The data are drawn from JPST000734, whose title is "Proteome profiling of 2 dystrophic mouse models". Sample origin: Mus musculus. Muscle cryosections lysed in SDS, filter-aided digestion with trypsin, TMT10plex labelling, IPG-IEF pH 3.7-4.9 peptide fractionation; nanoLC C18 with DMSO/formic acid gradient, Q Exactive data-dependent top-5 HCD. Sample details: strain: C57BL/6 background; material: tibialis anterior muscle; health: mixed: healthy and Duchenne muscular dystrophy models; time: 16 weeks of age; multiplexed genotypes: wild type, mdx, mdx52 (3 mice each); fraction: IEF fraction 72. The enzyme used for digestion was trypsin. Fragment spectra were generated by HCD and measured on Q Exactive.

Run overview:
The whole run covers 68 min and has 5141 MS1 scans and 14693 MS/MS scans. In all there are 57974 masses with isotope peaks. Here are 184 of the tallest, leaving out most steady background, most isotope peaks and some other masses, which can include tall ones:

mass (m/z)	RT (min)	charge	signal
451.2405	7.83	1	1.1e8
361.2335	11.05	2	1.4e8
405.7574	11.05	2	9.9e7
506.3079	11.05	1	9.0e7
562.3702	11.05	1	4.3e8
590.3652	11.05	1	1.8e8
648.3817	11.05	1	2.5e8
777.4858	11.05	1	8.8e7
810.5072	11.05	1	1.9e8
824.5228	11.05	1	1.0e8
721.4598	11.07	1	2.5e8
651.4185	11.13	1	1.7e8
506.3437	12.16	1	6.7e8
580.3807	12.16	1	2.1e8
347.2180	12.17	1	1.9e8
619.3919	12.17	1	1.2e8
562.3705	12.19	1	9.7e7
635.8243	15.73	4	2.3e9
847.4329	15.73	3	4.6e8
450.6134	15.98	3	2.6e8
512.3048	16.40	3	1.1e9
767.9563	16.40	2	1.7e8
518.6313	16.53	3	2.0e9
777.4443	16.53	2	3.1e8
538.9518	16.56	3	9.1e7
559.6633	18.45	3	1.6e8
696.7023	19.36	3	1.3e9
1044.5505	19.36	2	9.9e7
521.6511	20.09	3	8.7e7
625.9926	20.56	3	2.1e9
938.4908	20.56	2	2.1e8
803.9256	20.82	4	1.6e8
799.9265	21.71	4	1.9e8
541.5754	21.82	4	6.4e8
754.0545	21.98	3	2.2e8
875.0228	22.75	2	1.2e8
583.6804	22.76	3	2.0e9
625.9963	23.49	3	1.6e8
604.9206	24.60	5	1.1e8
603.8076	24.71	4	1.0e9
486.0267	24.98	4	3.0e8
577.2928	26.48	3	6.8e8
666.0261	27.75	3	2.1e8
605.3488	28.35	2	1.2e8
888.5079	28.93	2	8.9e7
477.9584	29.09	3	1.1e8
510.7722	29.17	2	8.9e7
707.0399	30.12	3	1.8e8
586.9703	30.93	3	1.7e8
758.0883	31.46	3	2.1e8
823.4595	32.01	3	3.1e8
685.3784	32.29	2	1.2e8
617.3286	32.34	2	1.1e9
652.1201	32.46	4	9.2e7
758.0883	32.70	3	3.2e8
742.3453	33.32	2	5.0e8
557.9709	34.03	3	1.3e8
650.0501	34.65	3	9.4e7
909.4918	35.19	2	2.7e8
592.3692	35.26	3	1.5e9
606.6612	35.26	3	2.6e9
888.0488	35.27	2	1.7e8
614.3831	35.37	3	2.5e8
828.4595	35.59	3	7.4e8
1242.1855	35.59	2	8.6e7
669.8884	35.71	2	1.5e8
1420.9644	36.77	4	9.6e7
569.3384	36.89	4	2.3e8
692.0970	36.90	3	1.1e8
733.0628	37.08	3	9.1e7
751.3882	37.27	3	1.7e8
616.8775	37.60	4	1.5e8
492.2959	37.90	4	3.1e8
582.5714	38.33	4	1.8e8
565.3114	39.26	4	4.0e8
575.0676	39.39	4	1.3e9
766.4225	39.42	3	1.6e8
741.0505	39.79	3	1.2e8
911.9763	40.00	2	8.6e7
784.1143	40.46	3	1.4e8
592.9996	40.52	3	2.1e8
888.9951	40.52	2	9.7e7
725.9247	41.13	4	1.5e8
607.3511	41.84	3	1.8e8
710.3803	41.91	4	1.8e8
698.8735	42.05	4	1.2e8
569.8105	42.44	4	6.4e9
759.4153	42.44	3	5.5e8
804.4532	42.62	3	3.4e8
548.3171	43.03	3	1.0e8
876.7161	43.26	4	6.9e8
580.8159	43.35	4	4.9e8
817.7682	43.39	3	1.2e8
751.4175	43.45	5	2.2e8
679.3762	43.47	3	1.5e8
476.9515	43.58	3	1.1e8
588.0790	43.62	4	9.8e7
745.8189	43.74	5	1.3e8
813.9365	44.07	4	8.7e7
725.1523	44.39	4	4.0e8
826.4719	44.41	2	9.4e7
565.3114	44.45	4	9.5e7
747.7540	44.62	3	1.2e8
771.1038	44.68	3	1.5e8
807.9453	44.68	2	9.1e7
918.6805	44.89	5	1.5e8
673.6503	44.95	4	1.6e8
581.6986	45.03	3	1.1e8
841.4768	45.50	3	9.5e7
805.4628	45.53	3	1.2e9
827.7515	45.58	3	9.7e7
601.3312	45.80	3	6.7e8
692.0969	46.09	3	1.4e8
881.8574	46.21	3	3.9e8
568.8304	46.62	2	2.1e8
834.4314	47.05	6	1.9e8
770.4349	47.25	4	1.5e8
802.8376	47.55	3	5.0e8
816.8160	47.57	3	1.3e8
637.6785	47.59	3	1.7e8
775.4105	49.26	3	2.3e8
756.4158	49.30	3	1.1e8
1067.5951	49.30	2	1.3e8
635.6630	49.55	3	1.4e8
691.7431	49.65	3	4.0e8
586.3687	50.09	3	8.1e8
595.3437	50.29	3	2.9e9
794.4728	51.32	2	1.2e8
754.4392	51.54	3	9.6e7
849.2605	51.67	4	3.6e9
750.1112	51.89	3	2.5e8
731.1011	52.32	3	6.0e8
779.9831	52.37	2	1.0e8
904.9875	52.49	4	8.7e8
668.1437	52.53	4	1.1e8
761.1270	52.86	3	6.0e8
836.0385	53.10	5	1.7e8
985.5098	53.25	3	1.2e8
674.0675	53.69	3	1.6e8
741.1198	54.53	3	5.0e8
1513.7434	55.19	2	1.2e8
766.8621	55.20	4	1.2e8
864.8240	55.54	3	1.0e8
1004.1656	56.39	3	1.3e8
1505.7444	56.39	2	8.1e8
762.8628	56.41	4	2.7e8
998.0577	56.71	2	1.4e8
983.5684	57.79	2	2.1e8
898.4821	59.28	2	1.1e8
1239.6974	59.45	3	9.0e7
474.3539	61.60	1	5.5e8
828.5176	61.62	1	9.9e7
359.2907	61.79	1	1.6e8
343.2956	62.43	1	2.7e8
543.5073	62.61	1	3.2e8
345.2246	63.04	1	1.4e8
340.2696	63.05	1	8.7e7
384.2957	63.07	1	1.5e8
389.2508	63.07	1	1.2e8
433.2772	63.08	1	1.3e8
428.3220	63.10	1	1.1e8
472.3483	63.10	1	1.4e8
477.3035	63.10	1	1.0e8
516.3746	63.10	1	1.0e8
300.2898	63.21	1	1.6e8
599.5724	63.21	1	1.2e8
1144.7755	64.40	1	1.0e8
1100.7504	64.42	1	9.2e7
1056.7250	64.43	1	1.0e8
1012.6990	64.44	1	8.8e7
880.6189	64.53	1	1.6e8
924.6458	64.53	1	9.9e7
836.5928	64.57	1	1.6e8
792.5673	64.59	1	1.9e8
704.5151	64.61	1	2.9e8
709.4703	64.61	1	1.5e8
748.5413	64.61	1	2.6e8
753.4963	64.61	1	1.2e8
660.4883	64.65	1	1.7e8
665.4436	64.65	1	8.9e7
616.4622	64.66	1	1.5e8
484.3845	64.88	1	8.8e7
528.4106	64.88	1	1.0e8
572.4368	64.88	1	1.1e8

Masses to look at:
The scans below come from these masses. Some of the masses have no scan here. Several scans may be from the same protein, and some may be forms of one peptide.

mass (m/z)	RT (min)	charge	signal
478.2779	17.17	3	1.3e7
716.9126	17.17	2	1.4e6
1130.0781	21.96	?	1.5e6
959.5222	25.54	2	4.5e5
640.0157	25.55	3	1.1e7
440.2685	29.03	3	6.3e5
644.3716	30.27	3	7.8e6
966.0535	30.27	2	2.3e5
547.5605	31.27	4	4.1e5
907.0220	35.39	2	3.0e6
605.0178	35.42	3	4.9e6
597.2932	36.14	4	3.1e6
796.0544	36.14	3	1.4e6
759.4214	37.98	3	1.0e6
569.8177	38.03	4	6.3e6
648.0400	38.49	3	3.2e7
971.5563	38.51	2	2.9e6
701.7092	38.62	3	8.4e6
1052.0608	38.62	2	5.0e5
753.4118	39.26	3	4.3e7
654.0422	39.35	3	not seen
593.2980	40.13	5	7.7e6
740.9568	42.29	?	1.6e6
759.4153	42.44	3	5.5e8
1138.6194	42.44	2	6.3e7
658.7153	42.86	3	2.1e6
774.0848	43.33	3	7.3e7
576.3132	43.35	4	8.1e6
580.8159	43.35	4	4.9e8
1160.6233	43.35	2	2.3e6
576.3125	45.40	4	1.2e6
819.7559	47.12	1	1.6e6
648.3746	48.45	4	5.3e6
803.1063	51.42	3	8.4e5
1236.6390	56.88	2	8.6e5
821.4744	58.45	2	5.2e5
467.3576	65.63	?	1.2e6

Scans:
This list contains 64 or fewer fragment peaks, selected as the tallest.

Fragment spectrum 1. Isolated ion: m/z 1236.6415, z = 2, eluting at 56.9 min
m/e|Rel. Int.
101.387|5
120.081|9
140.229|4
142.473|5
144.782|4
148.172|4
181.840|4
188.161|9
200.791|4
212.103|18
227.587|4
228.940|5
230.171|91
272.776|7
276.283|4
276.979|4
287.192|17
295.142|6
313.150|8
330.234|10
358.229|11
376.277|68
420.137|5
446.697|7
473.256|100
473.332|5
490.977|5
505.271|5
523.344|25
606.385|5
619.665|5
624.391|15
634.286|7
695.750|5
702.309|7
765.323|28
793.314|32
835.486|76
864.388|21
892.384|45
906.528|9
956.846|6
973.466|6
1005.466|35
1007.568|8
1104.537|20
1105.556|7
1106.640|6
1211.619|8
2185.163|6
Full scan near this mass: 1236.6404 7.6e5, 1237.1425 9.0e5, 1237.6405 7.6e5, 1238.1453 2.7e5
Plausible peptides: {"[+229.1629]-GADC[+57.0215]C[+57.0215]VLVFDVTAPNTFK[+229.1629]": "confident, 99%"}
Fragment matches: F immonium 120.081 | internal PN 212.103 | tag ion 230.171 | b1 287.192 | internal PNT-H2O 295.142 | internal PNT 313.150 | a2 330.234 | b2 358.229 | y1 376.277 | internal C[+57.0215]C[+57.0215]V 420.137 | b3 473.256 | y2 523.344 | y3-H2O 606.385 | y3 624.391 | a5 765.323 | b5 793.314 | y5 835.486 | a6 864.388 | b6 892.384 | y6 906.528 | b7 1005.466 | y7 1007.568 | b8 1104.537 | y8 1106.640

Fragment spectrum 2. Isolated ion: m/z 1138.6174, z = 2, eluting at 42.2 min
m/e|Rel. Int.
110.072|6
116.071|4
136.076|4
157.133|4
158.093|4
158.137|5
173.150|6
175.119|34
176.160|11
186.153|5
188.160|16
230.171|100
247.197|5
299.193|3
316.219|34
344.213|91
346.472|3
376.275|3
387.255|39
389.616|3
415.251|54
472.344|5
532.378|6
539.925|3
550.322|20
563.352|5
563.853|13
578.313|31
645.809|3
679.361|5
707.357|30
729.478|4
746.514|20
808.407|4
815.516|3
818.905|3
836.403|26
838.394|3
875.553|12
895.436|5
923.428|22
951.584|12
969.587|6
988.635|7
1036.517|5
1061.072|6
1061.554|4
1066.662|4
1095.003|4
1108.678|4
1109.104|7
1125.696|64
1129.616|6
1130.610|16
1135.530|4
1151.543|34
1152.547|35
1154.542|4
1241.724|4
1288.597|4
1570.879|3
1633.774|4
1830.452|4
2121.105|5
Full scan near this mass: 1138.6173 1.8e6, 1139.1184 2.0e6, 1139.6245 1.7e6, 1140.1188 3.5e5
Plausible peptides: {"[+229.1629]-NAYEESLDHLETLK[+229.1629]R": "confident, 99%"}
Fragment matches: H immonium 110.072 | Y immonium 136.076 | y1-NH3 158.093 | y1 175.119 | tag ion 230.171 | a1 316.219 | b1 344.213 | a2 387.255 | b2 415.251 | y2 532.378 | a3 550.322 | y7²⁺ 563.352 | b3 578.313 | a4 679.361 | b4 707.357 | y4-NH3 729.478 | y4 746.514 | a5 808.407 | b5 836.403 | y5 875.553 | a6 895.436 | b6 923.428 | y6 988.635 | b7 1036.517 | y7-NH3 1108.678 | y7 1125.696 | parent-H2O²⁺ 1129.616 | b8 1151.543 | b8+i 1152.547 | b9 1288.597

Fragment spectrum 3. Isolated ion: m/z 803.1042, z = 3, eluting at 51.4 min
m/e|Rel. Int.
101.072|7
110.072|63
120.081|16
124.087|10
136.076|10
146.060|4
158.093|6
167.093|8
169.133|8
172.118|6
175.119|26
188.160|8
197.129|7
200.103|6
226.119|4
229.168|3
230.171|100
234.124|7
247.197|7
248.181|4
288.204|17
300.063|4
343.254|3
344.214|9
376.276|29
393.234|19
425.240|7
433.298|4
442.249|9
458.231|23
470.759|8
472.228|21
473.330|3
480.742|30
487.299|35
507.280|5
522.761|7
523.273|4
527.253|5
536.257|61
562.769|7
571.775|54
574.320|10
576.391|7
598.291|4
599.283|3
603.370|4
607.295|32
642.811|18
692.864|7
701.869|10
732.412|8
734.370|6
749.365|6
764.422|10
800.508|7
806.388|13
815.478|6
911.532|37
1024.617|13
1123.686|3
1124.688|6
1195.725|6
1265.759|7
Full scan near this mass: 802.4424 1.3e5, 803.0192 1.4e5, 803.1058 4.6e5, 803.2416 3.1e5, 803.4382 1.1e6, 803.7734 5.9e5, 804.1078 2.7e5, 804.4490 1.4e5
Plausible peptides: {"[+229.1629]-NYP[+15.9949]EGHQAAAVLPVLDLAQR": "likely, 70%", "another sequence or form": "unlikely, 30%"}
Fragment matches: Q immonium 101.072 | H immonium 110.072 | Y immonium 136.076 | y1-NH3 158.093 | internal PV-CO 169.133 | y1 175.119 | internal PV 197.129 | internal QA 200.103 | tag ion 230.171 | b1 344.214 | internal PVLD 425.240 | b6²⁺ 472.228 | y4 487.299 | b2 507.280 | b7-H2O²⁺ 527.253 | b7²⁺ 536.257 | b8-H2O²⁺ 562.769 | b8²⁺ 571.775 | b9-H2O²⁺ 598.291 | b9²⁺ 607.295 | b10²⁺ 642.811 | b4 749.365 | b5 806.388 | y8 911.532 | y9 1024.617 | y10 1123.686 | y12 1265.759

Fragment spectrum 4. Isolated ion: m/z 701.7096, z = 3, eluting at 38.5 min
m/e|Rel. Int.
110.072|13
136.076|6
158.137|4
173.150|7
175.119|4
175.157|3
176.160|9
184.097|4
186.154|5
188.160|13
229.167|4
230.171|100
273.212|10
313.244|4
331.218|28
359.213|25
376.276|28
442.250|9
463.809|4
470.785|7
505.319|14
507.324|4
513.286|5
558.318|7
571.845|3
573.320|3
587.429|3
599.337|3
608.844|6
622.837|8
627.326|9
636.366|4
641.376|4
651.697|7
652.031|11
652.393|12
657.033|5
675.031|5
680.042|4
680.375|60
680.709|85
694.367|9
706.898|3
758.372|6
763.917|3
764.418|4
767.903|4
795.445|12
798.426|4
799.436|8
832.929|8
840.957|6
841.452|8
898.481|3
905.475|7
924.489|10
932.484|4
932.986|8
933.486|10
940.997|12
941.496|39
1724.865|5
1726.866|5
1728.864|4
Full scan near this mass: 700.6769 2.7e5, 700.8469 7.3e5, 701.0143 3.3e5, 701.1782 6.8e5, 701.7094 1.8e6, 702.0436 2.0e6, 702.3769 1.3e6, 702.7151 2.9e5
Plausible peptides: {"[+229.1629]-EM[+15.9949]ANMK[+229.1629]EE[+14.0157]FEK[+229.1629]": "probable, 85%", "another sequence or form": "unlikely, 15%"}
Fragment matches: tag ion 230.171 | a1 331.218 | b1 359.213 | y1 376.276 | b2-CH4SO 442.250 | y2 505.319 | b3-CH4SO 513.286 | b4-CH4SO 627.326 | y6²⁺ 641.376 | y3 652.393 | parent-CH4SO³⁺ 680.375 | parent-CH4SO³⁺+i 680.709 | y7²⁺ 706.898 | b5-CH4SO 758.372 | y8²⁺ 763.917 | y8²⁺+i 764.418 | y4 795.445 | y9²⁺ 799.436 | y5 924.489

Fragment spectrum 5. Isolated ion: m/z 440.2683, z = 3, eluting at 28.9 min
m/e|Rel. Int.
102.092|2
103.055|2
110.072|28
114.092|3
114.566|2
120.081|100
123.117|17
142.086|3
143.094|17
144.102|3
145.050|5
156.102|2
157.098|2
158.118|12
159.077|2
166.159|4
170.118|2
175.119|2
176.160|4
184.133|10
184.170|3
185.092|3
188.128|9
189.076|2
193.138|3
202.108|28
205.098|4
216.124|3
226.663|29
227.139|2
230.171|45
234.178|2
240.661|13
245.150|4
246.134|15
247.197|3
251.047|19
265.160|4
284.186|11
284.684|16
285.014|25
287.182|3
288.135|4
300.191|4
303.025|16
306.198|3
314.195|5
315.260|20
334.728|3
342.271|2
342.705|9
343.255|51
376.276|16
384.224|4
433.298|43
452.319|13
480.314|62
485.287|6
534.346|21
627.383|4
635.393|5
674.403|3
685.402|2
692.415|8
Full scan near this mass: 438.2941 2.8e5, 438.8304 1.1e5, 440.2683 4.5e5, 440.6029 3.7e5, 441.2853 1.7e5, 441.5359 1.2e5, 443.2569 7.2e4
Plausible peptides: {"[+229.1629]-IHFGTTGK[+229.1629]": "confident, 99%"}
Fragment matches: H immonium 110.072 | F immonium 120.081 | internal GT 159.077 | internal FG 205.098 | tag ion 230.171 | b2²⁺ 240.661 | b3²⁺ 314.195 | a1 315.260 | b4²⁺ 342.705 | b1 343.255 | y1 376.276 | b5-H2O²⁺ 384.224 | y2 433.298 | a2 452.319 | b2 480.314 | y3 534.346 | b3 627.383 | y4 635.393 | y5-H2O 674.403 | y5 692.415

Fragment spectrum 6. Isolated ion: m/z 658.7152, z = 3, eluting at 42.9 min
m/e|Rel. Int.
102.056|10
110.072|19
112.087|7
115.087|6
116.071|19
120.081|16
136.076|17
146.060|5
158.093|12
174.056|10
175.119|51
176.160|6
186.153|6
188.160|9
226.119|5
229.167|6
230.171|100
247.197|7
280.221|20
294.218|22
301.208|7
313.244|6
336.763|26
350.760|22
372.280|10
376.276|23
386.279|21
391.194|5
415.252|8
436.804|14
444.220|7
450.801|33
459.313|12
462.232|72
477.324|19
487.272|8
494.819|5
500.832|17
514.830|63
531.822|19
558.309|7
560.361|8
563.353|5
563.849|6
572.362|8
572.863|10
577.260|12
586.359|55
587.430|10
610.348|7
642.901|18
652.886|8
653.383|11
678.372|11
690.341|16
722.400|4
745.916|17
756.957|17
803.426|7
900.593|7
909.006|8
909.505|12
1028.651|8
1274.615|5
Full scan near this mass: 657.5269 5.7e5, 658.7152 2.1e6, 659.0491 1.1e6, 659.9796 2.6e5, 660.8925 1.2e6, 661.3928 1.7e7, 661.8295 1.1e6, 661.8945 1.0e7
Plausible peptides: {"[+229.1629]-K[+229.1629]IAEQE[+14.0157]LLDASER": "probable, 90%"}
Fragment matches: E immonium 102.056 | R-NH3 immonium 112.087 | y1-NH3 158.093 | y1 175.119 | tag ion 230.171 | b1²⁺ 294.218 | b2²⁺ 350.760 | b3²⁺ 386.279 | y3 391.194 | y4-H2O 444.220 | b4²⁺ 450.801 | y4 462.232 | b5²⁺ 514.830 | y5 577.260 | b6²⁺ 586.359 | b1 587.430 | b7²⁺ 642.901 | y6 690.341 | b9²⁺ 756.957 | y7 803.426 | b4 900.593 | b5 1028.651 | y11 1274.615

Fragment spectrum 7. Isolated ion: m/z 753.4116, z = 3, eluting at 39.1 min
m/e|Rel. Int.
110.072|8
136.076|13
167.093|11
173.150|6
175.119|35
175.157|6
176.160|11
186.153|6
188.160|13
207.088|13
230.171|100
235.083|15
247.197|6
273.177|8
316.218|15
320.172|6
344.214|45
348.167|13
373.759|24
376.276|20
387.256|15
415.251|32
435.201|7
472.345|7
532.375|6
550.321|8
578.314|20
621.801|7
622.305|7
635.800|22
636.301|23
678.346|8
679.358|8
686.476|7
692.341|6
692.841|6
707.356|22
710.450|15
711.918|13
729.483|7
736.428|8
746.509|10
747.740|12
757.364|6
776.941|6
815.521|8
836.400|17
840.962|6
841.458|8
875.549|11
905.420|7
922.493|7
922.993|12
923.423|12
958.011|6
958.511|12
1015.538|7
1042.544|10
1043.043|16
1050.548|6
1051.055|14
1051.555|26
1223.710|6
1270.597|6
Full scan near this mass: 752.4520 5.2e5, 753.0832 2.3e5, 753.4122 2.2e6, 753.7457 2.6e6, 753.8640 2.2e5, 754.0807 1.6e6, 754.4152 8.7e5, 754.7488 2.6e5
Compared with scan 2, the neutral mass is about 18.01 Da lighter. The peaks in common include scan 2's b2, b3, b4, b5, y1, y2, y4 and y5. Shifted by that mass: that scan's b9 to 1270.597.
Plausible peptides: {"[+229.1629]-NAYEESLD[-18.0106]HLETLK[+229.1629]R": "likely, 70%", "[+229.1629]-NAYEES[-18.0106]LDHLETLK[+229.1629]R": "unlikely, 15%", "another sequence or form": "unlikely, 15%"}
Positional isomers that this scan does not fully resolve.
Fragment matches for the first candidate: H immonium 110.072 | Y immonium 136.076 | y1 175.119 | internal D[-18.0106]H-CO 207.088 | tag ion 230.171 | internal D[-18.0106]H 235.083 | a1 316.218 | b1 344.214 | internal LD[-18.0106]H 348.167 | y4²⁺ 373.759 | a2 387.256 | b2 415.251 | internal SLD[-18.0106]H 435.201 | y2 532.375 | a3 550.321 | b3 578.314 | b9²⁺ 635.800 | b9²⁺+i 636.301 | a4 679.358 | b10²⁺ 692.341 | b10²⁺+i 692.841 | b4 707.356 | y10²⁺ 711.918 | y4-NH3 729.483 | y4 746.509 | parent-NH3³⁺ 747.740 | b5 836.400 | y12²⁺ 840.962 | y12²⁺+i 841.458 | y5 875.549 | b6-H2O 905.420 | y13²⁺ 922.493 | y13²⁺+i 922.993 | y14²⁺ 958.011 | y14²⁺+i 958.511 | b9 1270.597

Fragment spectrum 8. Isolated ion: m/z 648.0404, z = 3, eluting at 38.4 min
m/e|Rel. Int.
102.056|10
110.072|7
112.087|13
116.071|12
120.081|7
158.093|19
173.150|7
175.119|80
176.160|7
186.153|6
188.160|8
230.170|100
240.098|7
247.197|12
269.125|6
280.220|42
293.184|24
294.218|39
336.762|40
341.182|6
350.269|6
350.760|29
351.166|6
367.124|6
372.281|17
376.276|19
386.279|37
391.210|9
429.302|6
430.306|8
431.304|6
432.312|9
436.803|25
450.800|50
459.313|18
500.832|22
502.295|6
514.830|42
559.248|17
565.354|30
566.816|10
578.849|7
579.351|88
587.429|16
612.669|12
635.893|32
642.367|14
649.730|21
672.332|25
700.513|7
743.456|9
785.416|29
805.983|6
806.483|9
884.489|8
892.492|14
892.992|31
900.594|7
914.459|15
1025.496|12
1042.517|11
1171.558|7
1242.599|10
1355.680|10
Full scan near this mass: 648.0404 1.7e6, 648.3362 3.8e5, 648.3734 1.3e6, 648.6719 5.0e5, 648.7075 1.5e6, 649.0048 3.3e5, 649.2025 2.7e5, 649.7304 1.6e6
Plausible peptides: {"[+229.1629]-K[+229.1629]IAEQELLD[-18.0106]ASER": "unlikely, 35%", "[+229.1629]-K[+229.1629]IAEQELLDASE[-18.0106]R": "unlikely, 35%", "[+229.1629]-K[+229.1629]IAEQELLDAS[-18.0106]ER": "unlikely, 15%"}
Positional isomers that this scan does not fully resolve.
Fragment matches for the first candidate: E immonium 102.056 | R-NH3 immonium 112.087 | y1-NH3 158.093 | y1 175.119 | tag ion 230.170 | b1²⁺ 294.218 | b2²⁺ 350.760 | b3²⁺ 386.279 | b4²⁺ 450.800 | b5²⁺ 514.830 | y5 559.248 | b6²⁺ 579.351 | b1 587.429 | b7²⁺ 635.893 | parent-NH3³⁺ 642.367 | y6 672.332 | b2 700.513 | y7 785.416 | b4 900.594 | y8 914.459 | y9-NH3 1025.496 | y9 1042.517 | y10 1171.558 | y11 1242.599 | y12 1355.680

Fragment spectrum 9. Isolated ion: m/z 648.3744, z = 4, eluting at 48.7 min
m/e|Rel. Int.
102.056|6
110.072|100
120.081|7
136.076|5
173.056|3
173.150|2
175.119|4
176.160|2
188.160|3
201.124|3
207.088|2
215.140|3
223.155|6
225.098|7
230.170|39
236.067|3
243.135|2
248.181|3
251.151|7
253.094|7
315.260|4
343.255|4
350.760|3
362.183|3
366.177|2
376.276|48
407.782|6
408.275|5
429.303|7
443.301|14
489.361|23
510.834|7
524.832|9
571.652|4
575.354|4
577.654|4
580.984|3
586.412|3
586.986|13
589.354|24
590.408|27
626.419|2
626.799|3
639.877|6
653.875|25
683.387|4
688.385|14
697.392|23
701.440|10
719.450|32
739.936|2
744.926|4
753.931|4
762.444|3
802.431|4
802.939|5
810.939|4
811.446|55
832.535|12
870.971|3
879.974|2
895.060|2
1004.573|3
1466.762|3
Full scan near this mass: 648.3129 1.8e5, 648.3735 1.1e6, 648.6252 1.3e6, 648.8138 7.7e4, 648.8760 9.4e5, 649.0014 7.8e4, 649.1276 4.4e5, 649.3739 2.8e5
Plausible peptides: {"[+229.1629]-IK[+229.1629]NAYEESLDHLETLK[+229.1629]": "confident, 99%"}
Fragment matches: E immonium 102.056 | H immonium 110.072 | Y immonium 136.076 | internal SL 201.124 | internal TL 215.140 | internal HL-CO 223.155 | internal DH-CO 225.098 | tag ion 230.170 | internal LE 243.135 | internal HL 251.151 | internal DH 253.094 | a1 315.260 | b1 343.255 | b2²⁺ 350.760 | internal LDH 366.177 | y1 376.276 | b3²⁺ 407.782 | b4²⁺ 443.301 | y2 489.361 | b5²⁺ 524.832 | b11³⁺ 586.986 | b6²⁺ 589.354 | y3 590.408 | b7²⁺ 653.875 | b8-H2O²⁺ 688.385 | b8²⁺ 697.392 | y4-H2O 701.440 | y4 719.450 | b9-H2O²⁺ 744.926 | b9²⁺ 753.931 | b10-NH3²⁺ 802.939 | b10²⁺ 811.446 | y5 832.535 | b11-H2O²⁺ 870.971 | b11²⁺ 879.974

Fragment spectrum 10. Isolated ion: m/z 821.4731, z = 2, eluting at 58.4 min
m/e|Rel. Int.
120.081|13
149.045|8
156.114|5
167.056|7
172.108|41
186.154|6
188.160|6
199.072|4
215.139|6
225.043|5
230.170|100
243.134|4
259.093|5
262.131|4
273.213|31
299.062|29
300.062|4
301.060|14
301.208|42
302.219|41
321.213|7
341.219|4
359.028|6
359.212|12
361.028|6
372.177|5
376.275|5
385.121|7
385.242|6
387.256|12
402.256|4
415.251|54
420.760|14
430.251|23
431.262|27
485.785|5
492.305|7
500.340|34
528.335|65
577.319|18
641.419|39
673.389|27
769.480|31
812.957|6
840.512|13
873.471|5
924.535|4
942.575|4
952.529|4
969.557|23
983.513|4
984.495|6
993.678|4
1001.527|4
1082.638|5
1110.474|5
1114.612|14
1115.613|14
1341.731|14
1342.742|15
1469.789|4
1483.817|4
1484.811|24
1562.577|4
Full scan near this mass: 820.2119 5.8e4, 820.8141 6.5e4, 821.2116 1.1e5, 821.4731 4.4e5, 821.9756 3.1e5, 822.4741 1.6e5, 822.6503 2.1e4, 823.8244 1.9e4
Plausible peptides: {"[+229.1629]-ANLLQAEIEELR[+14.0157]": "possible, 55%", "[+229.1629]-ANLLQAEIEE[+14.0157]LR": "unlikely, 30%"}
Positional isomers that this scan does not fully resolve.
Fragment matches for the first candidate: y1-NH3 172.108 | internal EI-CO 215.139 | tag ion 230.170 | internal EI 243.134 | internal EE 259.093 | a1 273.213 | b1 301.208 | y2 302.219 | internal NLL 341.219 | internal EIE 372.177 | a2 387.256 | b2 415.251 | y3 431.262 | a3 500.340 | b3 528.335 | b4 641.419 | y5 673.389 | b5 769.480 | parent-NH3²⁺ 812.957 | b6 840.512 | y7 873.471 | b7-NH3 952.529 | b7 969.557 | y8-H2O 983.513 | y8-NH3 984.495 | y8 1001.527 | b8 1082.638 | y9 1114.612 | y9+i 1115.613 | y11 1341.731 | y11+i 1342.742

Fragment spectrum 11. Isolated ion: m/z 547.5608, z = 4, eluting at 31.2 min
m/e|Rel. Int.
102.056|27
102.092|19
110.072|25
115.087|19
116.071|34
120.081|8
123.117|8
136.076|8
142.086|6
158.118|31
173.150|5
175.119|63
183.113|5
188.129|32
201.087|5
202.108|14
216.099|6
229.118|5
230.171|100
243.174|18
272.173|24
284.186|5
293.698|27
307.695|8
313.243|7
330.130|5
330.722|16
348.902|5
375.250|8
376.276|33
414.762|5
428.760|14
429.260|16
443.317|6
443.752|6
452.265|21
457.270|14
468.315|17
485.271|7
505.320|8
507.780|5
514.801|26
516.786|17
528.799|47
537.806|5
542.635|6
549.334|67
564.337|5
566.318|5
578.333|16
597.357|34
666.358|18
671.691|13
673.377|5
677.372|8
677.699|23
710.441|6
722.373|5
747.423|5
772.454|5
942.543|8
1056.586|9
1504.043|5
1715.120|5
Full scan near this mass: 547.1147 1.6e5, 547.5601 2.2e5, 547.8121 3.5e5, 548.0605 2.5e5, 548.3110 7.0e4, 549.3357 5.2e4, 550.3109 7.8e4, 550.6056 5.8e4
Plausible peptides: {"[+229.1629]-VRELEGE[+14.0157]VENEQK[+229.1629]R": "probable, 90%"}
Fragment matches: E immonium 102.056 | y1 175.119 | tag ion 230.171 | b2²⁺ 243.174 | b3²⁺ 307.695 | internal EGE[+14.0157] 330.130 | y3²⁺ 330.722 | b5²⁺ 428.760 | y5-NH3²⁺ 443.752 | y5²⁺ 452.265 | b6²⁺ 457.270 | b2-NH3 468.315 | y6-H2O²⁺ 507.780 | y6²⁺ 516.786 | b7²⁺ 528.799 | y7²⁺ 566.318 | b8²⁺ 578.333 | b3-NH3 597.357 | y9²⁺ 666.358 | b4-NH3 710.441 | y10-NH3²⁺ 722.373 | y4-NH3 772.454 | b7 1056.586

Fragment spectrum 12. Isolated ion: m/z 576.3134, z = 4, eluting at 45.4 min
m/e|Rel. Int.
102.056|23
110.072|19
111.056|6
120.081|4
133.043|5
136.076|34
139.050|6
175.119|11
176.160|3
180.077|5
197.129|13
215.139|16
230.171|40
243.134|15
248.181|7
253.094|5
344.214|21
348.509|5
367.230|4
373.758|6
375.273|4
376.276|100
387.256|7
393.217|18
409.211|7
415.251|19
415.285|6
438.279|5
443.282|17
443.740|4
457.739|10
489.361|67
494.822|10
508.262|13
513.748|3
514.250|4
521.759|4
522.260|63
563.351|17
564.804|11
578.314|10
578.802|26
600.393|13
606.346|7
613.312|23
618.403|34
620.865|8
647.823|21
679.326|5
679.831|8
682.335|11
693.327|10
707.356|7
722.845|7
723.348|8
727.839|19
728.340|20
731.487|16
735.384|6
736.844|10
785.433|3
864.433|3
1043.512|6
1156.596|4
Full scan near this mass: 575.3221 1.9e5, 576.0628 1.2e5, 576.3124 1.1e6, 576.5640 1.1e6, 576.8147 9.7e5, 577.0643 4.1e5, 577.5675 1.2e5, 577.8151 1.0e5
Plausible peptides: {"[+229.1629]-HFRDEELS[-18.0106]C[+57.0215]SVLELK[+229.1629]": "probable, 90%"}
Fragment matches: E immonium 102.056 | H immonium 110.072 | F immonium 120.081 | C(cam) immonium 133.043 | internal EL-CO 215.139 | tag ion 230.171 | internal EL 243.134 | b6³⁺ 348.509 | b1 367.230 | y1 376.276 | b4²⁺ 393.217 | b8³⁺ 409.211 | b5²⁺ 457.739 | y2 489.361 | b6-NH3²⁺ 513.748 | b6-NH3²⁺+i 514.250 | b6²⁺ 522.260 | b7²⁺ 578.802 | y3-H2O 600.393 | b8²⁺ 613.312 | y3 618.403 | b9²⁺ 693.327 | b10-H2O²⁺ 727.839 | b10-H2O²⁺+i 728.340 | y4 731.487 | b10²⁺ 736.844 | b4 785.433 | b6 1043.512 | b7 1156.596

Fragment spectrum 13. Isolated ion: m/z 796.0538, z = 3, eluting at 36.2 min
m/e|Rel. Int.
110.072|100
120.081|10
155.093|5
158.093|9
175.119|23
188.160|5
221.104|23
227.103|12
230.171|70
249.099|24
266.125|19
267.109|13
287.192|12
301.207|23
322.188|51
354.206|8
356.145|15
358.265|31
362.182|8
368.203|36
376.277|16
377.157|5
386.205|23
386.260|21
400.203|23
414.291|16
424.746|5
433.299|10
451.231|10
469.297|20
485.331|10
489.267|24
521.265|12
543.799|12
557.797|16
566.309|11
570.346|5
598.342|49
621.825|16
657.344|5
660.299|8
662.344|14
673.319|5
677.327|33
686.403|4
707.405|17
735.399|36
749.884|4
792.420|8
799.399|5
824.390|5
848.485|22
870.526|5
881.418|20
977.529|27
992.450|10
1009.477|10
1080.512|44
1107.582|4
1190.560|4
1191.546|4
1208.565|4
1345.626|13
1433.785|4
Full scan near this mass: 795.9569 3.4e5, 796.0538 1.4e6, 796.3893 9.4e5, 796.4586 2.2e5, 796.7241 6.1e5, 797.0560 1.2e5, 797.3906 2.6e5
Plausible peptides: {"[+229.1629]-GVM[+15.9949]EHLEHQAQGFPEEFR": "confident, 99%"}
Fragment matches: H immonium 110.072 | F immonium 120.081 | y1-NH3 158.093 | y1 175.119 | internal PE 227.103 | tag ion 230.171 | internal EH-H2O 249.099 | internal HQ 266.125 | internal EH 267.109 | b1 287.192 | y2 322.188 | internal PEE 356.145 | a2 358.265 | b2 386.260 | b5²⁺ 400.203 | y3 451.231 | b3-CH4SO 469.297 | b7²⁺ 521.265 | b4-CH4SO 598.342 | y5-NH3 660.299 | b4 662.344 | y11²⁺ 673.319 | y5 677.327 | b5-CH4SO 735.399 | b5 799.399 | y6 824.390 | b6-CH4SO 848.485 | y7 881.418 | b7-CH4SO 977.529 | y8-NH3 992.450 | y8 1009.477 | y9 1080.512 | y10-H2O 1190.560 | y10-NH3 1191.546 | y10 1208.565 | y11 1345.626

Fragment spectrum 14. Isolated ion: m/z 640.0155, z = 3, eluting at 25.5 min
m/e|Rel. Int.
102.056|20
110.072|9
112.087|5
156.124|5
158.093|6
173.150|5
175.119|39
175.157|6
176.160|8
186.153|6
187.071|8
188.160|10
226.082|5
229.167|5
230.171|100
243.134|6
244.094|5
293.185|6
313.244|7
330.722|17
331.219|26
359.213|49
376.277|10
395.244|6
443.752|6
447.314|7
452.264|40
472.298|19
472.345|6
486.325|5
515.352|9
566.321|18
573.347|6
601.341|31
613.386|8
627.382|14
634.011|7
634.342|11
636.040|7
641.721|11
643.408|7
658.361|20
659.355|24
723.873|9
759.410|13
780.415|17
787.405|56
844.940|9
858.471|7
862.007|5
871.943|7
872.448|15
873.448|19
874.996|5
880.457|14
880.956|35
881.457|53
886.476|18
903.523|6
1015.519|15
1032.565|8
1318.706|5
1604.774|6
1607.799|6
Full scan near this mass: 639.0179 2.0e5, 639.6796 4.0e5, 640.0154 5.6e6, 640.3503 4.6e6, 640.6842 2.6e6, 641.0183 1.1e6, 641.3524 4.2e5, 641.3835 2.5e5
Against scan 11, the neutral mass is about 269.19 Da lighter. Shared peaks include scan 11's y1, y3²⁺, y5²⁺ and y7²⁺. Shifted by that mass: that scan's b7 to 787.405 (b5 here).
Plausible peptides: {"[+229.1629]-ELEGEVENEQK[+229.1629]R": "confident, 99%"}
Fragment matches: E immonium 102.056 | R-NH3 immonium 112.087 | y1-NH3 158.093 | y1 175.119 | internal EG 187.071 | internal EN-H2O 226.082 | tag ion 230.171 | internal LE 243.134 | internal EN 244.094 | y3²⁺ 330.722 | a1 331.219 | b1 359.213 | y4²⁺ 395.244 | y5-NH3²⁺ 443.752 | y5²⁺ 452.264 | b2 472.298 | internal QK[+229.1629] 486.325 | y2-NH3 515.352 | y7²⁺ 566.321 | a3 573.347 | b3 601.341 | parent-H2O³⁺ 634.011 | parent-NH3³⁺ 634.342 | y3-NH3 643.408 | b4 658.361 | y9²⁺ 659.355 | y10²⁺ 723.873 | a5 759.410 | y11²⁺ 780.415 | b5 787.405 | b6 886.476 | y5 903.523 | b7 1015.519 | y6 1032.565

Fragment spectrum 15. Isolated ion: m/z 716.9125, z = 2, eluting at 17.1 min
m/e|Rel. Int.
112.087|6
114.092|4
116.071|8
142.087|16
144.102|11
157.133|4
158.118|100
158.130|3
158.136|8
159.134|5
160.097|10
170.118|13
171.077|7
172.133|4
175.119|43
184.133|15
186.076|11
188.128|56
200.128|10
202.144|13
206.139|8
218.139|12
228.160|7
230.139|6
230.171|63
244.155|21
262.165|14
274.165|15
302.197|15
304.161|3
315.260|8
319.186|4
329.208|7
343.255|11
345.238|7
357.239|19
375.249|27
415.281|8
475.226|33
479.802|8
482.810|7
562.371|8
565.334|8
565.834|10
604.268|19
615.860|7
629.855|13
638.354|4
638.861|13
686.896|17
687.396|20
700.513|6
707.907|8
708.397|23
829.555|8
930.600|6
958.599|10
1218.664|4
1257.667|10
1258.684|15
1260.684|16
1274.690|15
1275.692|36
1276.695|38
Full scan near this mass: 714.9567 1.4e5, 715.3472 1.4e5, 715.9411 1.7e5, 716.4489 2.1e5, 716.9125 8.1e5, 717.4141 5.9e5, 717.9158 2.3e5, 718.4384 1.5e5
Plausible peptides: {"[+229.1629]-LK[+229.1629]EEGNER": "confident, 99%"}
Fragment matches: R-NH3 immonium 112.087 | y1 175.119 | tag ion 230.171 | y2 304.161 | a1 315.260 | b1 343.255 | y4 475.226 | b4²⁺ 479.802 | b6²⁺ 565.334 | b6²⁺+i 565.834 | y5 604.268 | b7²⁺ 629.855 | b2 700.513 | parent-H2O²⁺ 707.907 | parent-NH3²⁺ 708.397 | b3 829.555 | a4 930.600 | b4 958.599

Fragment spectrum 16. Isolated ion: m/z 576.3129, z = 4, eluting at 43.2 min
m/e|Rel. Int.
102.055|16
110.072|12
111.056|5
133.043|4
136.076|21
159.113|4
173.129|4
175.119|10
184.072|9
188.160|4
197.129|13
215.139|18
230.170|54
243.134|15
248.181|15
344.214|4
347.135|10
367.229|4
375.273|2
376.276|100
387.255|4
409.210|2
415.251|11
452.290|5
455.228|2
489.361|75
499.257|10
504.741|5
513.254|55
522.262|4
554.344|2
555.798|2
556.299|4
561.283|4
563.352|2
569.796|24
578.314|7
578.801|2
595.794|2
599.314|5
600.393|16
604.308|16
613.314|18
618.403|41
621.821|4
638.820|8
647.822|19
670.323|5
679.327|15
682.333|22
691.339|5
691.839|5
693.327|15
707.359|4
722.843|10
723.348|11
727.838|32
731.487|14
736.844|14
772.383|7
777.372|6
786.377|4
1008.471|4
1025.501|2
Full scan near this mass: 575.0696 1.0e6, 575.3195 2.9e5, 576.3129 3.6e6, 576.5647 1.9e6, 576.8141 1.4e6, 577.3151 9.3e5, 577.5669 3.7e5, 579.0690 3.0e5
Plausible peptides: no peptide assigned

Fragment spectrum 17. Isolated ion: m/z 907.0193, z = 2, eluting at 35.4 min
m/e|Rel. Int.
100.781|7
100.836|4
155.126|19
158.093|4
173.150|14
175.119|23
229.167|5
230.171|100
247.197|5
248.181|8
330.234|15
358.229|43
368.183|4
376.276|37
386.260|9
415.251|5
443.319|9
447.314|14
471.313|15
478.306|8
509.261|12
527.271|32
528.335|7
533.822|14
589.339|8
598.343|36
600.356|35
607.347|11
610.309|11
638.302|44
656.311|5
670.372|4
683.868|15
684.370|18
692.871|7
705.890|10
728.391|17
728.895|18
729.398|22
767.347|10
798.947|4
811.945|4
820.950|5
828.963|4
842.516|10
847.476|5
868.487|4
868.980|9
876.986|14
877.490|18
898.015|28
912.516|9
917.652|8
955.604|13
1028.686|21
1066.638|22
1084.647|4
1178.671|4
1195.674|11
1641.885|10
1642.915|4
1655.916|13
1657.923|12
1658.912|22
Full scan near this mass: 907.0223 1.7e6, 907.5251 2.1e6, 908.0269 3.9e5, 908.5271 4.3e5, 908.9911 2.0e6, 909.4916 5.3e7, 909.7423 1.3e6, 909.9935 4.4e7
Plausible peptides: {"[+229.1629]-QLEEEIK[+229.1629]AK[+229.1629] with a calcium ion in place of two protons (+37.947 Da); the site is not settled": "probable, 90%"}
Fragment matches: tag ion 230.171 | a1 330.234 | b1 358.229 | y1 376.276 | a2 443.319 | y2 447.314 | b2 471.313 | y5-H2O²⁺ 533.822 | y6-H2O²⁺ 598.343 | b3 600.356 | y6²⁺ 607.347 | b7²⁺ 683.868 | b7²⁺+i 684.370 | b4 729.398 | parent-H2O²⁺ 898.015 | y4 917.652 | y5-H2O 1066.638 | y5 1084.647 | y6-H2O 1195.674

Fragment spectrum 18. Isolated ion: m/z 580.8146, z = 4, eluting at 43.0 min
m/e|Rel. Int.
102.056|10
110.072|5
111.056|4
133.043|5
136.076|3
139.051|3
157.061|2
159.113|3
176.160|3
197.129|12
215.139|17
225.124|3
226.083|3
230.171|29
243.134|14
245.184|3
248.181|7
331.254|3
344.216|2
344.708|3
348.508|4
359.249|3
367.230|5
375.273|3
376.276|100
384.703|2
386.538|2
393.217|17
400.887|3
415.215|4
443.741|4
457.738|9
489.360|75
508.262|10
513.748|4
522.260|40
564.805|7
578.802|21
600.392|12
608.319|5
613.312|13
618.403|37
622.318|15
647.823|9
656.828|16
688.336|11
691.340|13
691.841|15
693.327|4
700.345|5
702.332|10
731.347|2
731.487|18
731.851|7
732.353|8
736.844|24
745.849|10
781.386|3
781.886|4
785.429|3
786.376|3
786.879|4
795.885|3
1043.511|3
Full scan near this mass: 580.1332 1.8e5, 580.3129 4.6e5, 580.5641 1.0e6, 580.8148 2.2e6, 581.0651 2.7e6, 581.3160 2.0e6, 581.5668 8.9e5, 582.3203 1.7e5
Against scan 12, this peptide measures about 18.00 Da heavier. Recurring here: that scan's b6, b6²⁺, b6³⁺, b7²⁺, y1, y2, y3 and y4. Shifted by that mass, divided by the ion's charge: that scan's b8²⁺ to 622.318, b8³⁺ to 415.215, b9²⁺ to 702.332, b10²⁺ to 745.849.
Plausible peptides: {"[+229.1629]-HFRDEELSC[+57.0215]SVLELK[+229.1629]": "confident, 99%"}
Fragment matches: E immonium 102.056 | H immonium 110.072 | C(cam) immonium 133.043 | internal EL-CO 215.139 | internal EL-H2O 225.124 | tag ion 230.171 | internal EL 243.134 | y2²⁺ 245.184 | b6³⁺ 348.508 | y1-NH3 359.249 | b1 367.230 | y1 376.276 | b4-NH3²⁺ 384.703 | b4²⁺ 393.217 | b8³⁺ 415.215 | b5²⁺ 457.738 | y2 489.360 | b6-NH3²⁺ 513.748 | b6²⁺ 522.260 | b7²⁺ 578.802 | y3-H2O 600.392 | b8-H2O²⁺ 613.312 | y3 618.403 | b8²⁺ 622.318 | b9-H2O²⁺ 693.327 | b9²⁺ 702.332 | y4 731.487 | b10-H2O²⁺ 736.844 | b10²⁺ 745.849 | b4 785.429 | b11-H2O²⁺ 786.376 | b11-H2O²⁺+i 786.879 | b6 1043.511

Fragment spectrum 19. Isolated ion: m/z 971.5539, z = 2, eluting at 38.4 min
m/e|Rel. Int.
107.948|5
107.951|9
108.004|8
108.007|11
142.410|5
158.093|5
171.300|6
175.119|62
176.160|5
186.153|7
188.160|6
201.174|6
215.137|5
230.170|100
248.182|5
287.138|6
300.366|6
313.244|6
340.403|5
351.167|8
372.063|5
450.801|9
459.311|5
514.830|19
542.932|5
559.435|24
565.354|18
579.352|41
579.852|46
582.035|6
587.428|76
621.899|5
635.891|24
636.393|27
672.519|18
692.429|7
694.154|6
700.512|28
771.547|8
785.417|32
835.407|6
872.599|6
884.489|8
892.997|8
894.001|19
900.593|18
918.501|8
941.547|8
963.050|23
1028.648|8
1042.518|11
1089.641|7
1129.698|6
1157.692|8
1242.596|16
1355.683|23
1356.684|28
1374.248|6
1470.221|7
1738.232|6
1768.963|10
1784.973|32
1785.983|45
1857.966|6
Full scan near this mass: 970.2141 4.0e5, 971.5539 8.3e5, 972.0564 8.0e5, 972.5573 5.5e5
Compared with scan 6, the neutral mass is about 32.03 Da lighter. Recurring here: scan 6's b1, b4, b5 and y1. Moved by the same mass: scan 6's y11 to 1242.596.
Plausible peptides: {"[+229.1629]-K[+229.1629]IAEQELLD[-18.0106]ASER": "possible, 55%", "[+229.1629]-K[+229.1629]IAEQELLDAS[-18.0106]ER": "unlikely, 25%", "another sequence or form": "unlikely, 20%"}
Positional isomers that this scan does not fully resolve.
Fragment matches for the first candidate: y1-NH3 158.093 | y1 175.119 | tag ion 230.170 | y2-NH3 287.138 | a1 559.435 | b6²⁺ 579.352 | b6²⁺+i 579.852 | b1 587.428 | b7²⁺ 635.891 | b7²⁺+i 636.393 | a2 672.519 | b8²⁺ 692.429 | b2 700.512 | b3 771.547 | y7 785.417 | a4 872.599 | b12²⁺ 884.489 | b4 900.593 | parent-NH3²⁺ 963.050 | b5 1028.648 | y9 1042.518 | a6 1129.698 | b6 1157.692 | y11 1242.596 | y12 1355.683 | y12+i 1356.684

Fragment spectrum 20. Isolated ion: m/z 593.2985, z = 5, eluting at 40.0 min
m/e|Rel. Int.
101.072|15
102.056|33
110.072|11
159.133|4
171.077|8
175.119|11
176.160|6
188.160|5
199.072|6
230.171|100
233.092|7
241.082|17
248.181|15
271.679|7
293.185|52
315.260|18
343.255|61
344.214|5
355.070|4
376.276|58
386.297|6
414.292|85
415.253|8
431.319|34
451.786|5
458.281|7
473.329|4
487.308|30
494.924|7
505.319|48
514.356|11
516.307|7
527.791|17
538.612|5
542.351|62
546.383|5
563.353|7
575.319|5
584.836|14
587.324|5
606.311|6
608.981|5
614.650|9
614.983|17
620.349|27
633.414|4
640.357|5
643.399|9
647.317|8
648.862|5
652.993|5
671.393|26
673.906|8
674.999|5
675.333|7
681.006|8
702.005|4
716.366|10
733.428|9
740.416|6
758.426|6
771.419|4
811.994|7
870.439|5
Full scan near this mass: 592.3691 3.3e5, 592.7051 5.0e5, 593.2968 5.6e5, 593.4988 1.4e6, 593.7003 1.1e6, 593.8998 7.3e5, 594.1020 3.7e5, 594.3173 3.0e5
Plausible peptides: {"[+229.1629]-LAQESTM[+15.9949]DVENDK[+229.1629]QQLDEK[+229.1629] + a calcium ion in place of two protons (+37.947 Da) (site open)": "probable, 90%"}
Fragment matches: Q immonium 101.072 | E immonium 102.056 | tag ion 230.171 | a1 315.260 | b1 343.255 | y1 376.276 | a2 386.297 | b2 414.292 | y2-H2O 487.308 | y2 505.319 | a3 514.356 | y9³⁺ 538.612 | b3 542.351 | y11³⁺ 614.650 | y11³⁺+i 614.983 | y3 620.349 | a4 643.399 | y12³⁺ 652.993 | b4 671.393 | y7²⁺ 673.906 | y13³⁺ 702.005 | y4 733.428 | b5-H2O 740.416 | b5 758.426

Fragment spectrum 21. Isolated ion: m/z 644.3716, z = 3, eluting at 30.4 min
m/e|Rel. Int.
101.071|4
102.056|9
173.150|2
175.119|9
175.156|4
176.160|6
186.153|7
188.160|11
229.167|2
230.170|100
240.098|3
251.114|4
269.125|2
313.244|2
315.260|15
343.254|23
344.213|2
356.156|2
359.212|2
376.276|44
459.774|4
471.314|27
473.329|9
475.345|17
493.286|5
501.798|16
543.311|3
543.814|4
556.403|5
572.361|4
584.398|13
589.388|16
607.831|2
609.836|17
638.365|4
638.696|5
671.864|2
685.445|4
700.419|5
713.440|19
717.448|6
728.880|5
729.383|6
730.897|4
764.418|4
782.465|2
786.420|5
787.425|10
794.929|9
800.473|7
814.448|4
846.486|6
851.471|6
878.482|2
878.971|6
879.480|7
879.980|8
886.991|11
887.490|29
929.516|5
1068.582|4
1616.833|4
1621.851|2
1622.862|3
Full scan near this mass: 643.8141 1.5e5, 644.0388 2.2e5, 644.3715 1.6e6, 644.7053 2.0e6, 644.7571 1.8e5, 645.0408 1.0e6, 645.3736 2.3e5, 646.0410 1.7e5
Plausible peptides: {"[+229.1629]-LQLESEREQNVK[+229.1629]": "confident, 99%"}
Fragment matches: Q immonium 101.071 | E immonium 102.056 | tag ion 230.170 | a1 315.260 | b1 343.254 | y1 376.276 | b2 471.314 | y2 475.345 | y6-NH3²⁺ 493.286 | y6²⁺ 501.798 | b7²⁺ 543.311 | b7²⁺+i 543.814 | a3 556.403 | y3-NH3 572.361 | b3 584.398 | y3 589.388 | b8²⁺ 607.831 | y8²⁺ 609.836 | parent-H2O³⁺ 638.365 | parent-NH3³⁺ 638.696 | b9²⁺ 671.864 | a4 685.445 | y4-NH3 700.419 | b4 713.440 | y4 717.448 | b10²⁺ 728.880 | b10²⁺+i 729.383 | y10²⁺ 730.897 | b5-H2O 782.465 | y11-NH3²⁺ 786.420 | y11²⁺ 794.929 | b5 800.473 | y5 846.486 | b6 929.516 | b7-NH3 1068.582

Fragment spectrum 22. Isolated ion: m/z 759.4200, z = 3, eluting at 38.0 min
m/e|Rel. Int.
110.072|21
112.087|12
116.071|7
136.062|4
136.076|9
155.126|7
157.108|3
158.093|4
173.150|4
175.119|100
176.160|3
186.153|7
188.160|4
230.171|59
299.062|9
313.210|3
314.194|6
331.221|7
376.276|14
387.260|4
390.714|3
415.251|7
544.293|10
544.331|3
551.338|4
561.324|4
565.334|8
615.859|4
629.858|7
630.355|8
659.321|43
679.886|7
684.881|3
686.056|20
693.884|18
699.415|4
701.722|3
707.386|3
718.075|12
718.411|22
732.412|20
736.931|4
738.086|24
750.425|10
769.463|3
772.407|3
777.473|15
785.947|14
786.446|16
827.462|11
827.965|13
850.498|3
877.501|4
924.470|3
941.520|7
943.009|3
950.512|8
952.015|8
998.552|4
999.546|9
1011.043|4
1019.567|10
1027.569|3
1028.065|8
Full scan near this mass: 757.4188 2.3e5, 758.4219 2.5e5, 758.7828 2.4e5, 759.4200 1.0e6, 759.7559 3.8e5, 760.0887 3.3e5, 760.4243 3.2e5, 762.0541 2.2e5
Plausible peptides: {"[+229.1629]-GQEDLK[+229.1629]EQLAM[+15.9949]VERR": "confident, 99%"}
Fragment matches: R-NH3 immonium 112.087 | y1-H2O 157.108 | y1-NH3 158.093 | y1 175.119 | tag ion 230.171 | y2-H2O 313.210 | y2-NH3 314.194 | y2 331.221 | a2 387.260 | b2 415.251 | b3 544.293 | b6²⁺ 565.334 | b7²⁺ 629.858 | b7²⁺+i 630.355 | b4 659.321 | b8-H2O²⁺ 684.881 | b8²⁺ 693.884 | parent-CH4SO³⁺ 738.086 | b9²⁺ 750.425 | b5 772.407 | b10²⁺ 785.947 | b10²⁺+i 786.446

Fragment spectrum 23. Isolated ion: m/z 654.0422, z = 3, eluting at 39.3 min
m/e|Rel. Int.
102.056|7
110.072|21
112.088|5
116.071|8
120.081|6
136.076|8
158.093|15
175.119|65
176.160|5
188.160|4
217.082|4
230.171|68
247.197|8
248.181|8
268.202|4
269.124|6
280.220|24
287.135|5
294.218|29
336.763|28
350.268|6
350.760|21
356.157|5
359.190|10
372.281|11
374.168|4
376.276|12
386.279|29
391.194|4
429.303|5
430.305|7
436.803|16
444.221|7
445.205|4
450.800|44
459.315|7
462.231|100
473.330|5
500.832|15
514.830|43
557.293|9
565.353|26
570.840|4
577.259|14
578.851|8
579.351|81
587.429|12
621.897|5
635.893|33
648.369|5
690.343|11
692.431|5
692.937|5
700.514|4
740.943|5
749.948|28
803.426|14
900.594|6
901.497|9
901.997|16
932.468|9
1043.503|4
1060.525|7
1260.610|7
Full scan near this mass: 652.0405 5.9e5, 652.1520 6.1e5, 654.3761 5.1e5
Compared with scan 6, this peptide measures about 14.02 Da lighter. Recurring here: scan 6's b4²⁺, b5²⁺, y1, y3, y4, y5, y6 and y7. Moved by the same mass, divided by the ion's charge: scan 6's b6²⁺ to 579.351, b7²⁺ to 635.893, b9²⁺ to 749.948, y11 to 1260.610.
Plausible peptides: {"[+229.1629]-K[+229.1629]IAEQELLDASER": "confident, 99%"}
Fragment matches: E immonium 102.056 | R-NH3 immonium 112.088 | y1-NH3 158.093 | y1 175.119 | internal SE 217.082 | tag ion 230.171 | y2-NH3 287.135 | b1²⁺ 294.218 | b2²⁺ 350.760 | y3-NH3 374.168 | b3²⁺ 386.279 | y3 391.194 | y4-H2O 444.221 | y4-NH3 445.205 | b4²⁺ 450.800 | y4 462.231 | b5²⁺ 514.830 | b6-NH3²⁺ 570.840 | y5 577.259 | b6²⁺ 579.351 | b1 587.429 | b7²⁺ 635.893 | parent-NH3³⁺ 648.369 | y6 690.343 | b8²⁺ 692.431 | b8²⁺+i 692.937 | b2 700.514 | b9-H2O²⁺ 740.943 | b9²⁺ 749.948 | y7 803.426 | b4 900.594 | y8 932.468 | y9-NH3 1043.503 | y9 1060.525 | y11 1260.610

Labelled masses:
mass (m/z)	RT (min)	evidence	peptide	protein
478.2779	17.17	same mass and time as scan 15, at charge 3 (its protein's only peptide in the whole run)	[+229.1629]-LK[+229.1629]EEGNER	Ttc1 (rests on one peptide)
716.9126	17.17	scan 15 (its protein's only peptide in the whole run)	[+229.1629]-LK[+229.1629]EEGNER	Ttc1 (rests on one peptide)
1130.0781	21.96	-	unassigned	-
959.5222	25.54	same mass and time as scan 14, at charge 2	[+229.1629]-ELEGEVENEQK[+229.1629]R	Myh1 (or a close relative)
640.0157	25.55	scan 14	[+229.1629]-ELEGEVENEQK[+229.1629]R	Myh1 (or a close relative)
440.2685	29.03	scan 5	[+229.1629]-IHFGTTGK[+229.1629]	Myh1 (or a close relative)
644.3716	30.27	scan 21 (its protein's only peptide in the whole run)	[+229.1629]-LQLESEREQNVK[+229.1629]	Mia3 (rests on one peptide)
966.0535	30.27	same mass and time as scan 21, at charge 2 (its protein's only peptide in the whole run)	[+229.1629]-LQLESEREQNVK[+229.1629]	Mia3 (rests on one peptide)
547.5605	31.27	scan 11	[+229.1629]-VRELEGE[+14.0157]VENEQK[+229.1629]R	Myh1 (or a close relative)
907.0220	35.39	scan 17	[+229.1629]-QLEEEIK[+229.1629]AK[+229.1629] + a calcium ion in place of two protons (+37.947 Da) (site open)	Myh1
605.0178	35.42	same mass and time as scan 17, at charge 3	[+229.1629]-QLEEEIK[+229.1629]AK[+229.1629] plus a calcium ion in place of two protons (+37.947 Da), site not determined	Myh1
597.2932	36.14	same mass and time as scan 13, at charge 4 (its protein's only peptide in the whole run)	[+229.1629]-GVM[+15.9949]EHLEHQAQGFPEEFR	Sptb (rests on one peptide)
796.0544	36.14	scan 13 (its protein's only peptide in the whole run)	[+229.1629]-GVM[+15.9949]EHLEHQAQGFPEEFR	Sptb (rests on one peptide)
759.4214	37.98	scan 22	[+229.1629]-GQEDLK[+229.1629]EQLAM[+15.9949]VERR	Myh1 (or a close relative)
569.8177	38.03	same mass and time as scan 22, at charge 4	[+229.1629]-GQEDLK[+229.1629]EQLAM[+15.9949]VERR	Myh1 (or a close relative)
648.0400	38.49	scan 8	[+229.1629]-K[+229.1629]IAEQELLD[-18.0106]ASER (site uncertain)	Myh1 (or a close relative)
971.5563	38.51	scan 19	[+229.1629]-K[+229.1629]IAEQELLD[-18.0106]ASER (site uncertain)	Myh1 (or a close relative)
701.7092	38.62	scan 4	[+229.1629]-EM[+15.9949]ANMK[+229.1629]EE[+14.0157]FEK[+229.1629]	Myh1
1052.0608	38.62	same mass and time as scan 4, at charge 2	[+229.1629]-EM[+15.9949]ANMK[+229.1629]EE[+14.0157]FEK[+229.1629]	Myh1
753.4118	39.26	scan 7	[+229.1629]-NAYEESLD[-18.0106]HLETLK[+229.1629]R (site uncertain)	Myh1
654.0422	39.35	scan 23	[+229.1629]-K[+229.1629]IAEQELLDASER	Myh1 (or a close relative)
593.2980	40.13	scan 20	[+229.1629]-LAQESTM[+15.9949]DVENDK[+229.1629]QQLDEK[+229.1629] + a calcium ion in place of two protons (+37.947 Da) (site open)	Myh1
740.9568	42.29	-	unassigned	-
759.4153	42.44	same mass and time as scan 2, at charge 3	[+229.1629]-NAYEESLDHLETLK[+229.1629]R	Myh1
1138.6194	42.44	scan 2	[+229.1629]-NAYEESLDHLETLK[+229.1629]R	Myh1
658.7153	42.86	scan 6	[+229.1629]-K[+229.1629]IAEQE[+14.0157]LLDASER	Myh1 (or a close relative)
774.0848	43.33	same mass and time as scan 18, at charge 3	[+229.1629]-HFRDEELSC[+57.0215]SVLELK[+229.1629]	Serpina3k (or a close relative)
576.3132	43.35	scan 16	unassigned	-
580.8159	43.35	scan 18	[+229.1629]-HFRDEELSC[+57.0215]SVLELK[+229.1629]	Serpina3k (or a close relative)
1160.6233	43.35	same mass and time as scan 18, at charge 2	[+229.1629]-HFRDEELSC[+57.0215]SVLELK[+229.1629]	Serpina3k (or a close relative)
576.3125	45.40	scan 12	[+229.1629]-HFRDEELS[-18.0106]C[+57.0215]SVLELK[+229.1629]	Serpina3k (or a close relative)
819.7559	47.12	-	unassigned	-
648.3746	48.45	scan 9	[+229.1629]-IK[+229.1629]NAYEESLDHLETLK[+229.1629]	Myh1
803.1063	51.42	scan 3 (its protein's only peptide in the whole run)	[+229.1629]-NYP[+15.9949]EGHQAAAVLPVLDLAQR (uncertain)	Ndufv2, if the peptide is right (rests on one peptide)
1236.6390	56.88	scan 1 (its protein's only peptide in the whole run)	[+229.1629]-GADC[+57.0215]C[+57.0215]VLVFDVTAPNTFK[+229.1629]	Rab7a (rests on one peptide)
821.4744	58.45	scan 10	[+229.1629]-ANLLQAEIEELR[+14.0157] (site uncertain)	Myh1 (or a close relative)
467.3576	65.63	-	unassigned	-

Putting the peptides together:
- Scans 2, 4, 5, 6, 7, 8, 9, 10, 11, 14, 17, 19, 20, 22 and 23: 11 peptides of Myosin-1 (Myh1, Q5SX40). These scans cover residues 253-260, 855-865, 1068-1086, 1325-1333, 1491-1507, 1670-1696, 1707-1719 and 1826-1839 of its 1942 residues. 6 of the peptides could also come from a close relative.